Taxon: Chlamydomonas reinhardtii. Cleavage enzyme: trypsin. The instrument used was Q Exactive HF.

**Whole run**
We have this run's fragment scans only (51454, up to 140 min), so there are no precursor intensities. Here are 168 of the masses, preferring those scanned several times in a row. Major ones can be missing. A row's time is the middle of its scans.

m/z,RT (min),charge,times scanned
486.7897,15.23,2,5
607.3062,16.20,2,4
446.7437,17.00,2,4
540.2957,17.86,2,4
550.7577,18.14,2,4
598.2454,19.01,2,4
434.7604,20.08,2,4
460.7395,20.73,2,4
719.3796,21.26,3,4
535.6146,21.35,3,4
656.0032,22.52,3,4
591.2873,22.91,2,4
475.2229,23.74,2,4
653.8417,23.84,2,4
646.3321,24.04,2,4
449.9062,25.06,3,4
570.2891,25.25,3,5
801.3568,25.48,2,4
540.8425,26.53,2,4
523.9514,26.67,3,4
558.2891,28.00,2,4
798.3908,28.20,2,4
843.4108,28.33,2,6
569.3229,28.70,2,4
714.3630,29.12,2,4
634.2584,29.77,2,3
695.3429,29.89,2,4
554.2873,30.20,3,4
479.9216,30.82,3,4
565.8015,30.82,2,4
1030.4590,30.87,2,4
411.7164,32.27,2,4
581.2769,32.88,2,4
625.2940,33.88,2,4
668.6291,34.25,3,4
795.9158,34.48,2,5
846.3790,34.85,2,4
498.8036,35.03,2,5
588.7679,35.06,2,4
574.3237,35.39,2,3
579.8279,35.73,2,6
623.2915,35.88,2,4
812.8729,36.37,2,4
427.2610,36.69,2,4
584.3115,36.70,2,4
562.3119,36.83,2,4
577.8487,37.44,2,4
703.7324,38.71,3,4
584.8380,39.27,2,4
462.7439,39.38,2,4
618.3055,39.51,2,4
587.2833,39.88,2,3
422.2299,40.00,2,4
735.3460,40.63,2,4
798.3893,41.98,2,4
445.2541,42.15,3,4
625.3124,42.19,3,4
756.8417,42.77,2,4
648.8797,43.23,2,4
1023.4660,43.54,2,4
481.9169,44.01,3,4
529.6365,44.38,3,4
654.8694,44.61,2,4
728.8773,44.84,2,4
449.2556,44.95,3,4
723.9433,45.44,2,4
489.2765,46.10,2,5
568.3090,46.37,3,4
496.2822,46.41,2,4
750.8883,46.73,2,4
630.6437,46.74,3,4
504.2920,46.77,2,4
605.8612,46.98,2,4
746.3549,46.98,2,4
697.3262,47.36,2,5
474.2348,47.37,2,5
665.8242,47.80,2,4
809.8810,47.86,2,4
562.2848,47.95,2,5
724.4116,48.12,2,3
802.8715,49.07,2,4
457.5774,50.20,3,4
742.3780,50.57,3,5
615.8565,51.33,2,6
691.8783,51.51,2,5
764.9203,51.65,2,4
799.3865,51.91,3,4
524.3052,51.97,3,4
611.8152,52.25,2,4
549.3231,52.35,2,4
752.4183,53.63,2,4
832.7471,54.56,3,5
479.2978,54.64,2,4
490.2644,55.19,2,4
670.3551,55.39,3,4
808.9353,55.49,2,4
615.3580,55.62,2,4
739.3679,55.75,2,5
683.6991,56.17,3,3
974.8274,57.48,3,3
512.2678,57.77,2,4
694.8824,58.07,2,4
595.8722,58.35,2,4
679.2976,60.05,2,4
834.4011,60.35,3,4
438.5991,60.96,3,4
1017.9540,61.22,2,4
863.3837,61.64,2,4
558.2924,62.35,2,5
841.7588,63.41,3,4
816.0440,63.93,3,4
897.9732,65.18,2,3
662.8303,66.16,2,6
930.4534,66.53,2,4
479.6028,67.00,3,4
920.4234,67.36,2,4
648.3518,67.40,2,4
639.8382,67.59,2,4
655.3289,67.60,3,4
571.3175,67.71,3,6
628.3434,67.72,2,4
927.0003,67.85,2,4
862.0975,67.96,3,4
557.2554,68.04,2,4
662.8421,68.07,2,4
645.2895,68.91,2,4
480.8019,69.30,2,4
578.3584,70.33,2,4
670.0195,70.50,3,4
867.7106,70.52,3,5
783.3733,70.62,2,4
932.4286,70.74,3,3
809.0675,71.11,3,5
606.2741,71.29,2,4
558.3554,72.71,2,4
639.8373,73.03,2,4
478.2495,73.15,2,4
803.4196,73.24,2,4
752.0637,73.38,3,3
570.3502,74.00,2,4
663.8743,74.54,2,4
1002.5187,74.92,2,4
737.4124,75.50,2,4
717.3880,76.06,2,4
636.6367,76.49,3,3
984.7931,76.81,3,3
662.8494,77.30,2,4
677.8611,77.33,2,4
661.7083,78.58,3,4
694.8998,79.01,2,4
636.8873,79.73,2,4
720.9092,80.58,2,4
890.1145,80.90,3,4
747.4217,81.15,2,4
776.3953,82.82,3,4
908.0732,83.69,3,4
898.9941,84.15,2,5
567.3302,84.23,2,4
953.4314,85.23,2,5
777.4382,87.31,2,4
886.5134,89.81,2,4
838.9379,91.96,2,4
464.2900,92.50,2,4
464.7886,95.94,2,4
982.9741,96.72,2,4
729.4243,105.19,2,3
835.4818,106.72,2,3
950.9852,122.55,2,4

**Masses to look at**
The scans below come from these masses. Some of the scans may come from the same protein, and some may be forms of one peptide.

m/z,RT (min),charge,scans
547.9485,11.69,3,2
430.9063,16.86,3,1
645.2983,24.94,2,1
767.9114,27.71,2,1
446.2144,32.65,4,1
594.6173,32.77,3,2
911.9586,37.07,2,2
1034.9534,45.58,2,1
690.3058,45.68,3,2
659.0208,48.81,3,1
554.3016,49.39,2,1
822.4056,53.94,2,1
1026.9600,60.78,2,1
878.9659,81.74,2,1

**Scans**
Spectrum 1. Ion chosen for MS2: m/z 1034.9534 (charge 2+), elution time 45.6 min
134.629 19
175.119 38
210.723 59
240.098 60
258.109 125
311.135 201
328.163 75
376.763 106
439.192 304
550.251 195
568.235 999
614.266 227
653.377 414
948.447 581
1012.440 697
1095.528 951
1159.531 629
Proposed peptides:
1) [Gln->pyro-Glu]-QAQQEAEAAFGNGAVYM[Oxidation]ER	probable
Ions assigned:
134.629 19 ?
175.119 38 y1
210.723 59 ?
240.098 60 internal QE-H2O
258.109 125 internal QE
311.135 201 b3
328.163 75 internal AQQ
376.763 106 ?
439.192 304 b4
550.251 195 ?
568.235 999 b5
614.266 227 y4
653.377 414 ?
948.447 581 y9-CH4SO
1012.440 697 y9
1095.528 951 y10-CH4SO
1159.531 629 y10

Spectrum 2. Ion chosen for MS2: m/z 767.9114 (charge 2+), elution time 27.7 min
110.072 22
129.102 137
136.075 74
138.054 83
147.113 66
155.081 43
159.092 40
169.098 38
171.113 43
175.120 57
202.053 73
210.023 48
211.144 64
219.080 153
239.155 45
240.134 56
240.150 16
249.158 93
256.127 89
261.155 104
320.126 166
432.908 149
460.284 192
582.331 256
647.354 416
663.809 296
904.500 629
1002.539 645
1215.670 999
Proposed peptides:
1) AM[Oxidation]TPLTGTVATTLNK	probable
Ions assigned:
110.072 22 ?
129.102 137 y1-H2O
136.075 74 ?
138.054 83 ?
147.113 66 y1
155.081 43 b2-CH4SO
159.092 40 ?
169.098 38 ?
171.113 43 internal VA
175.120 57 ?
202.053 73 ?
210.023 48 ?
211.144 64 internal PL
219.080 153 b2
239.155 45 ?
240.134 56 ?
240.150 16 ?
249.158 93 ?
256.127 89 b3-CH4SO
261.155 104 y2
320.126 166 b3
432.908 149 ?
460.284 192 ?
582.331 256 ?
647.354 416 ?
663.809 296 ?
904.500 629 y9
1002.539 645 ?
1215.670 999 y12

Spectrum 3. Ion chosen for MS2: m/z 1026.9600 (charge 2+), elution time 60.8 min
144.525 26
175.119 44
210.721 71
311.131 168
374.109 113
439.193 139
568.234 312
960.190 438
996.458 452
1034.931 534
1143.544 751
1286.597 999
Against scan 1, this peptide measures about 15.99 Da lighter. Shared peaks include that scan's b3, b4, b5 and y1. Moved by the same mass: that scan's y9 to 996.458, y10 to 1143.544.
Proposed peptides:
1) [Gln->pyro-Glu]-QAQQEAEAAFGNGAVYMER	probable
Ions assigned:
144.525 26 ?
175.119 44 y1
210.721 71 ?
311.131 168 b3
374.109 113 ?
439.193 139 b4
568.234 312 b5
960.190 438 ?
996.458 452 y9
1034.931 534 ?
1143.544 751 y10
1286.597 999 ?

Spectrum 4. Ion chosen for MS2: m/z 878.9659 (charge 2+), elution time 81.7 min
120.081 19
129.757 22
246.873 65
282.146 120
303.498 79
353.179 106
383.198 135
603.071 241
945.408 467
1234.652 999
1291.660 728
Proposed peptides:
1) [Gln->pyro-Glu]-QVAALGPNSSAVYELVR	probable
Ions assigned:
120.081 19 ?
129.757 22 ?
246.873 65 ?
282.146 120 b3
303.498 79 ?
353.179 106 b4
383.198 135 ?
603.071 241 ?
945.408 467 ?
1234.652 999 y11
1291.660 728 y12

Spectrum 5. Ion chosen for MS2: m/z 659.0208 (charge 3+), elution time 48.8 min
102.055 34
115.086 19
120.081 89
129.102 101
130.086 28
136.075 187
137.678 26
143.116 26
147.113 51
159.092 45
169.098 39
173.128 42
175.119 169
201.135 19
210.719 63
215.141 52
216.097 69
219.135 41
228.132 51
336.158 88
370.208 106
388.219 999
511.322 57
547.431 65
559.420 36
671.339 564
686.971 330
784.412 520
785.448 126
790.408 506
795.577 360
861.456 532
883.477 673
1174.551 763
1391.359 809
Proposed peptides:
1) KQDAIDLVSGAYQVVPGSK	probable
Ions assigned:
102.055 34 ?
115.086 19 ?
120.081 89 b2-H2O 2+
129.102 101 y1-H2O
130.086 28 y1-NH3
136.075 187 imm Y
137.678 26 ?
143.116 26 ?
147.113 51 y1
159.092 45 ?
169.098 39 ?
173.128 42 ?
175.119 169 ?
201.135 19 ?
210.719 63 ?
215.141 52 ?
216.097 69 internal SGA
219.135 41 ?
228.132 51 internal QV
336.158 88 ?
370.208 106 y4-H2O
388.219 999 y4
511.322 57 ?
547.431 65 ?
559.420 36 ?
671.339 564 b6
686.971 330 ?
784.412 520 b7
785.448 126 ?
790.408 506 ?
795.577 360 ?
861.456 532 ?
883.477 673 b8
1174.551 763 ?
1391.359 809 ?

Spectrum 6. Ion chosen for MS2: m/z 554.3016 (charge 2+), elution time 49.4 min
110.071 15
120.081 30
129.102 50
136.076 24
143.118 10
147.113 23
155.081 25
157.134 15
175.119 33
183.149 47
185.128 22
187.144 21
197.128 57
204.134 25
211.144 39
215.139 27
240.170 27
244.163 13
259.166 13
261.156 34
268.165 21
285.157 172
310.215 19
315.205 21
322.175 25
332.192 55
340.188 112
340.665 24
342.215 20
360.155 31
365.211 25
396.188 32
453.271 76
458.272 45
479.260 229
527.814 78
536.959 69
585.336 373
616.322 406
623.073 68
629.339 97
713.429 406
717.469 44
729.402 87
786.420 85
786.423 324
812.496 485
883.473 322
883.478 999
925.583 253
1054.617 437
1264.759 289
Proposed peptides:
1) [Gln->pyro-Glu]-QLPGLHFAGGK	confident
Ions assigned:
110.071 15 imm H
120.081 30 imm F
129.102 50 y1-H2O
136.076 24 ?
143.118 10 ?
147.113 23 y1
155.081 25 ?
157.134 15 ?
175.119 33 ?
183.149 47 ?
185.128 22 ?
187.144 21 ?
197.128 57 a2
204.134 25 y2
211.144 39 ?
215.139 27 ?
240.170 27 ?
244.163 13 ?
259.166 13 ?
261.156 34 y3
268.165 21 internal LPG
285.157 172 ?
310.215 19 ?
315.205 21 ?
322.175 25 b3
332.192 55 y4
340.188 112 ?
340.665 24 ?
342.215 20 ?
360.155 31 ?
365.211 25 ?
396.188 32 ?
453.271 76 ?
458.272 45 ?
479.260 229 y5
527.814 78 ?
536.959 69 ?
585.336 373 ?
616.322 406 y6
623.073 68 ?
629.339 97 b6
713.429 406 ?
717.469 44 ?
729.402 87 y7
786.420 85 ?
786.423 324 y8
812.496 485 ?
883.473 322 ?
883.478 999 y9
925.583 253 ?
1054.617 437 ?
1264.759 289 ?

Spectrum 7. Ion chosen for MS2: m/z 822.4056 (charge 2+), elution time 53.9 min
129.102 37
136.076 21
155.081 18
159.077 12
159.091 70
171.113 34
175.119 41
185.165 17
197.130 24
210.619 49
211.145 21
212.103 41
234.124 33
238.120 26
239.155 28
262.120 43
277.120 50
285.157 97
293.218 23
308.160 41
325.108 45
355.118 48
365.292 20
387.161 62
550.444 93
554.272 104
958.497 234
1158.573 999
Proposed peptides:
1) EAWVAEQEALEAAAR	probable
Ions assigned:
129.102 37 ?
136.076 21 ?
155.081 18 ?
159.077 12 ?
159.091 70 imm W
171.113 34 internal VA
175.119 41 y1
185.165 17 ?
197.130 24 ?
210.619 49 ?
211.145 21 ?
212.103 41 ?
234.124 33 ?
238.120 26 ?
239.155 28 ?
262.120 43 ?
277.120 50 ?
285.157 97 ?
293.218 23 ?
308.160 41 ?
325.108 45 ?
355.118 48 ?
365.292 20 ?
387.161 62 b3
550.444 93 ?
554.272 104 ?
958.497 234 y9
1158.573 999 y11

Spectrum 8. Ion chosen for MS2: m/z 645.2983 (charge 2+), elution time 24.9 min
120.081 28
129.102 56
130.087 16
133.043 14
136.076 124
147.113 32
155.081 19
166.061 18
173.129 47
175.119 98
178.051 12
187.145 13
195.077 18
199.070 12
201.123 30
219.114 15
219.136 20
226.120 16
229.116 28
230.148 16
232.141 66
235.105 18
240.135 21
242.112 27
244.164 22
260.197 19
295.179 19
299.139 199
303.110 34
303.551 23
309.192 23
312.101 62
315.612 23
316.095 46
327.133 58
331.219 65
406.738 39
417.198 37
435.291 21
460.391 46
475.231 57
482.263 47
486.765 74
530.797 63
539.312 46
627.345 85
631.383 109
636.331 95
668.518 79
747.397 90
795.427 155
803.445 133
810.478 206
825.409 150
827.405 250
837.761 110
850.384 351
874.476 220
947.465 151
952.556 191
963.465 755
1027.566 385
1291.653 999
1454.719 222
Proposed peptides:
1) YYLNNFQDGR	confident
Ions assigned:
120.081 28 imm F
129.102 56 ?
130.087 16 ?
133.043 14 ?
136.076 124 imm Y
147.113 32 ?
155.081 19 ?
166.061 18 ?
173.129 47 ?
175.119 98 y1
178.051 12 ?
187.145 13 ?
195.077 18 ?
199.070 12 ?
201.123 30 ?
219.114 15 ?
219.136 20 ?
226.120 16 ?
229.116 28 ?
230.148 16 ?
232.141 66 y2
235.105 18 ?
240.135 21 ?
242.112 27 ?
244.164 22 ?
260.197 19 ?
295.179 19 ?
299.139 199 a2
303.110 34 ?
303.551 23 ?
309.192 23 ?
312.101 62 ?
315.612 23 ?
316.095 46 ?
327.133 58 b2
331.219 65 ?
406.738 39 ?
417.198 37 ?
435.291 21 ?
460.391 46 ?
475.231 57 y4
482.263 47 ?
486.765 74 ?
530.797 63 ?
539.312 46 ?
627.345 85 ?
631.383 109 ?
636.331 95 ?
668.518 79 ?
747.397 90 ?
795.427 155 ?
803.445 133 ?
810.478 206 ?
825.409 150 ?
827.405 250 ?
837.761 110 ?
850.384 351 y7
874.476 220 ?
947.465 151 ?
952.556 191 ?
963.465 755 y8
1027.566 385 ?
1291.653 999 ?
1454.719 222 ?

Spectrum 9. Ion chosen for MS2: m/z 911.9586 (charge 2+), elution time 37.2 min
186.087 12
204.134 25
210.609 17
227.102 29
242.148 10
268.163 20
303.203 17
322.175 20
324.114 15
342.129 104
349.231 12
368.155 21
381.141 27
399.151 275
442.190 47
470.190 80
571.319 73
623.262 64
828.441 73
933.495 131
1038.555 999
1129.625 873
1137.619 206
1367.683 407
Proposed peptides:
1) [Gln->pyro-Glu]-QLPEDGAPVANTTATAVGK	probable
Ions assigned:
186.087 12 ?
204.134 25 y2
210.609 17 ?
227.102 29 ?
242.148 10 ?
268.163 20 internal APV
303.203 17 y3
322.175 20 b3
324.114 15 ?
342.129 104 internal PED
349.231 12 ?
368.155 21 ?
381.141 27 ?
399.151 275 internal PEDG
442.190 47 ?
470.190 80 internal PEDGA
571.319 73 ?
623.262 64 b6
828.441 73 ?
933.495 131 y10
1038.555 999 ?
1129.625 873 y12
1137.619 206 ?
1367.683 407 ?

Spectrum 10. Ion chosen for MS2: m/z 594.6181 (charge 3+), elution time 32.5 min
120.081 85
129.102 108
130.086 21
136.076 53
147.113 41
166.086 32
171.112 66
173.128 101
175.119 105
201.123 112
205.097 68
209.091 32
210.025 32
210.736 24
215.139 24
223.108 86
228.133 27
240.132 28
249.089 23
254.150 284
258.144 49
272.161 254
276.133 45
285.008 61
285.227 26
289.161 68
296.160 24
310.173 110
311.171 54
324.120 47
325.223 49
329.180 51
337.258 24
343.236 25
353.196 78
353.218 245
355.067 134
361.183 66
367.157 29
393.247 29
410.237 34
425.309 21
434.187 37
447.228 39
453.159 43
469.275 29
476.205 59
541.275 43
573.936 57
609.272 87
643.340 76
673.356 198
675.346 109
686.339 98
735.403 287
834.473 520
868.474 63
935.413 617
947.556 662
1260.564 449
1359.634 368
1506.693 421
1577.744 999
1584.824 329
Proposed peptides:
1) GFAFVNYVHRDDADR	confident
Ions assigned:
120.081 85 imm F
129.102 108 ?
130.086 21 ?
136.076 53 imm Y
147.113 41 ?
166.086 32 ?
171.112 66 ?
173.128 101 ?
175.119 105 y1
201.123 112 ?
205.097 68 b2
209.091 32 ?
210.025 32 ?
210.736 24 ?
215.139 24 ?
223.108 86 ?
228.133 27 ?
240.132 28 ?
249.089 23 ?
254.150 284 ?
258.144 49 ?
272.161 254 ?
276.133 45 b3
285.008 61 ?
285.227 26 ?
289.161 68 ?
296.160 24 ?
310.173 110 ?
311.171 54 ?
324.120 47 ?
325.223 49 ?
329.180 51 ?
337.258 24 ?
343.236 25 ?
353.196 78 ?
353.218 245 ?
355.067 134 ?
361.183 66 y3
367.157 29 ?
393.247 29 ?
410.237 34 ?
425.309 21 ?
434.187 37 y7-NH3 2+
447.228 39 ?
453.159 43 ?
469.275 29 ?
476.205 59 y4
541.275 43 ?
573.936 57 ?
609.272 87 ?
643.340 76 ?
673.356 198 ?
675.346 109 ?
686.339 98 ?
735.403 287 ?
834.473 520 ?
868.474 63 ?
935.413 617 ?
947.556 662 ?
1260.564 449 y10
1359.634 368 y11
1506.693 421 y12
1577.744 999 y13
1584.824 329 ?

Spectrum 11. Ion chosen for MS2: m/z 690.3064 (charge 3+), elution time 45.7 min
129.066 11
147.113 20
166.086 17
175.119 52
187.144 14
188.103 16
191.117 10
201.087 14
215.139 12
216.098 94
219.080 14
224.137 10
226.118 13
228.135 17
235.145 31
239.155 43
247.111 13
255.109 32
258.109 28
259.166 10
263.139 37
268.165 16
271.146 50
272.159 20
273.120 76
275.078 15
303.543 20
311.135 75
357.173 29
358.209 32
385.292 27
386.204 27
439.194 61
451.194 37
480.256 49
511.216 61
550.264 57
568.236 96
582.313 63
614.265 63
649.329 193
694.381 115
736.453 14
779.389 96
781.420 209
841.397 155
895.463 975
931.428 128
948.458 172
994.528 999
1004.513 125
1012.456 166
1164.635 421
The same neutral mass as scan 1, at another charge and at about the same time. Recurring here: scan 1's b3, b4, b5, y1, y4 and y9.
Proposed peptides:
1) [Gln->pyro-Glu]-QAQQEAEAAFGNGAVYM[Oxidation]ER	probable
Ions assigned:
129.066 11 ?
147.113 20 ?
166.086 17 ?
175.119 52 y1
187.144 14 ?
188.103 16 ?
191.117 10 ?
201.087 14 ?
215.139 12 ?
216.098 94 ?
219.080 14 ?
224.137 10 ?
226.118 13 ?
228.135 17 ?
235.145 31 ?
239.155 43 ?
247.111 13 ?
255.109 32 ?
258.109 28 ?
259.166 10 ?
263.139 37 ?
268.165 16 ?
271.146 50 ?
272.159 20 ?
273.120 76 ?
275.078 15 ?
303.543 20 ?
311.135 75 b3
357.173 29 y5 2+
358.209 32 ?
385.292 27 ?
386.204 27 ?
439.194 61 b4
451.194 37 y3
480.256 49 ?
511.216 61 ?
550.264 57 y4-CH4SO
568.236 96 b5
582.313 63 ?
614.265 63 y4
649.329 193 y5-CH4SO
694.381 115 ?
736.453 14 ?
779.389 96 ?
781.420 209 ?
841.397 155 y7
895.463 975 ?
931.428 128 ?
948.458 172 y9-CH4SO
994.528 999 ?
1004.513 125 ?
1012.456 166 y9
1164.635 421 ?
Probable co-eluting peptide: NTGLVNSLTAYAR (2+, m/z 690.37): 216.098 = b2 | 273.120 = b3 | 386.204 = b4 | 480.256 = y4 | 781.420 = y7 | 895.463 = y8 | 994.528 = y9 | 1164.635 = y11

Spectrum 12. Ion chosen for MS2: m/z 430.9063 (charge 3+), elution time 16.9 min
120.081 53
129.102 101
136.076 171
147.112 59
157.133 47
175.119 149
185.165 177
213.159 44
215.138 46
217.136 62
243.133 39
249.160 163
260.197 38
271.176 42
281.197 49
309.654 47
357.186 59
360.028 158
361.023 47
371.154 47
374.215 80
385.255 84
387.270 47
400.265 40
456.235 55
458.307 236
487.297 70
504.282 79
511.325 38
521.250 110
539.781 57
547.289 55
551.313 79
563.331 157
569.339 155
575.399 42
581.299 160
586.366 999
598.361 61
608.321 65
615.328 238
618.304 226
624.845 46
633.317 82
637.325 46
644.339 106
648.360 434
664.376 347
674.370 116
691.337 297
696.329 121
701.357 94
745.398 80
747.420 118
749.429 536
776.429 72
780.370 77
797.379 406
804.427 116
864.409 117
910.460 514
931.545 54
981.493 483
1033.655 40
Proposed peptides:
1) IVPALTDDRYK	confident
Ions assigned:
120.081 53 ?
129.102 101 y1-H2O
136.076 171 imm Y
147.112 59 y1
157.133 47 ?
175.119 149 ?
185.165 177 a2
213.159 44 b2
215.138 46 ?
217.136 62 ?
243.133 39 ?
249.160 163 ?
260.197 38 ?
271.176 42 ?
281.197 49 ?
309.654 47 ?
357.186 59 ?
360.028 158 ?
361.023 47 ?
371.154 47 ?
374.215 80 ?
385.255 84 ?
387.270 47 ?
400.265 40 ?
456.235 55 ?
458.307 236 ?
487.297 70 ?
504.282 79 ?
511.325 38 ?
521.250 110 ?
539.781 57 y9 2+
547.289 55 ?
551.313 79 ?
563.331 157 ?
569.339 155 ?
575.399 42 ?
581.299 160 y4
586.366 999 ?
598.361 61 ?
608.321 65 ?
615.328 238 ?
618.304 226 ?
624.845 46 ?
633.317 82 ?
637.325 46 ?
644.339 106 ?
648.360 434 ?
664.376 347 ?
674.370 116 ?
691.337 297 ?
696.329 121 y5
701.357 94 ?
745.398 80 ?
747.420 118 ?
749.429 536 ?
776.429 72 ?
780.370 77 ?
797.379 406 y6
804.427 116 ?
864.409 117 ?
910.460 514 y7
931.545 54 ?
981.493 483 y8
1033.655 40 ?
Probable co-eluting peptide: LYQAVIR (2+, m/z 431.76): 175.119 = y1 | 387.270 = y3 | 458.307 = y4 | 586.366 = y5 | 749.429 = y6

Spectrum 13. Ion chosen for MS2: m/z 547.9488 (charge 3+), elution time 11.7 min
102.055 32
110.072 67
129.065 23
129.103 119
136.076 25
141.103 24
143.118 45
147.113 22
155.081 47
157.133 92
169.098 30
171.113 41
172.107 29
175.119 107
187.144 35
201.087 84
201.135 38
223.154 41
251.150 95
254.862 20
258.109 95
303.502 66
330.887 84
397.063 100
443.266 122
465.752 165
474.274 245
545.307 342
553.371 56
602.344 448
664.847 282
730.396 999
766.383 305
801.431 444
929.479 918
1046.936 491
Proposed peptides:
1) ALQAEAEGAAGAGAGGGKR	probable
Ions assigned:
102.055 32 imm E
110.072 67 ?
129.065 23 internal GA
129.103 119 ?
136.076 25 ?
141.103 24 ?
143.118 45 ?
147.113 22 ?
155.081 47 ?
157.133 92 a2
169.098 30 ?
171.113 41 ?
172.107 29 y3-NH3 2+
175.119 107 y1
187.144 35 ?
201.087 84 internal AE
201.135 38 ?
223.154 41 ?
251.150 95 ?
254.862 20 ?
258.109 95 internal AEG
303.502 66 ?
330.887 84 ?
397.063 100 ?
443.266 122 ?
465.752 165 ?
474.274 245 y5
545.307 342 y6
553.371 56 ?
602.344 448 y7
664.847 282 ?
730.396 999 y9
766.383 305 ?
801.431 444 y10
929.479 918 y12
1046.936 491 ?

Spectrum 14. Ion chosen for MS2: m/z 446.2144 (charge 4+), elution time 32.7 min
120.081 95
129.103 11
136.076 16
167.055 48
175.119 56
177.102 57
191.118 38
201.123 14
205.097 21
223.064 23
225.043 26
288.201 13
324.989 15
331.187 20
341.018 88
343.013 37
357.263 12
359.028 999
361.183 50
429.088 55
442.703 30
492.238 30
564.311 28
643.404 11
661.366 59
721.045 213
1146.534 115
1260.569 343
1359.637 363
Same neutral mass as scan 10, at another charge and at about the same time. The peaks in common include that scan's b2, y1, y3, y10 and y11.
Proposed peptides:
1) GFAFVNYVHRDDADR	confident
Ions assigned:
120.081 95 imm F
129.103 11 ?
136.076 16 imm Y
167.055 48 ?
175.119 56 y1
177.102 57 a2
191.118 38 ?
201.123 14 ?
205.097 21 b2
223.064 23 ?
225.043 26 ?
288.201 13 ?
324.989 15 ?
331.187 20 ?
341.018 88 ?
343.013 37 ?
357.263 12 ?
359.028 999 ?
361.183 50 y3
429.088 55 ?
442.703 30 y7 2+
492.238 30 y8 2+
564.311 28 ?
643.404 11 ?
661.366 59 ?
721.045 213 ?
1146.534 115 y9
1260.569 343 y10
1359.637 363 y11

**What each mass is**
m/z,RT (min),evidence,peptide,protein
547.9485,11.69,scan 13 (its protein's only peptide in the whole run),ALQAEAEGAAGAGAGGGKR,ATP-dependent RNA helicase (A0A2K3DY69) (rests on one peptide)
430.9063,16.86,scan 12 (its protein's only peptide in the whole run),IVPALTDDRYK,ATP-dependent (S)-NAD(P)H-hydrate dehydratase (A0A2K3DLX4) (rests on one peptide)
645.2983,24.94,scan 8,YYLNNFQDGR,SAC domain-containing protein (A0A2K3DDN4)
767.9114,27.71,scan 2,AM[Oxidation]TPLTGTVATTLNK,Reticulon-like protein (A8JAH1)
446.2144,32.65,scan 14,GFAFVNYVHRDDADR,Eukaryotic translation initiation factor 3 subunit G (A0A2K3DN75)
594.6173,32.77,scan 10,GFAFVNYVHRDDADR,Eukaryotic translation initiation factor 3 subunit G (A0A2K3DN75)
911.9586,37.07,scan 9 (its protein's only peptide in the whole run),[Gln->pyro-Glu]-QLPEDGAPVANTTATAVGK,Major facilitator superfamily (MFS) profile domain-containing protein (A0A2K3CVG1) (rests on one peptide)
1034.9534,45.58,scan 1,[Gln->pyro-Glu]-QAQQEAEAAFGNGAVYM[Oxidation]ER,Biotin carboxylase (A0A2K3DGE7)
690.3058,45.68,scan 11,[Gln->pyro-Glu]-QAQQEAEAAFGNGAVYM[Oxidation]ER,Biotin carboxylase (A0A2K3DGE7)
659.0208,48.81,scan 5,KQDAIDLVSGAYQVVPGSK,SAC domain-containing protein (A0A2K3DDN4)
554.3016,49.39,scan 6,[Gln->pyro-Glu]-QLPGLHFAGGK,SAC domain-containing protein (A0A2K3DDN4)
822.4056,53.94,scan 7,EAWVAEQEALEAAAR,Uncharacterized protein (A0A2K3DTE3)
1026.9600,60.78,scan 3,[Gln->pyro-Glu]-QAQQEAEAAFGNGAVYMER,Biotin carboxylase (A0A2K3DGE7)
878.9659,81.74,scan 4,[Gln->pyro-Glu]-QVAALGPNSSAVYELVR,SAC domain-containing protein (A0A2K3DDN4)

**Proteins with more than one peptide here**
- Scans 4, 5, 6 and 8: 4 peptides of SAC domain-containing protein (CHLRE_09g388750v5, A0A2K3DDN4). These scans cover residues 84-100, 203-213 and 498-526 of its 640 residues.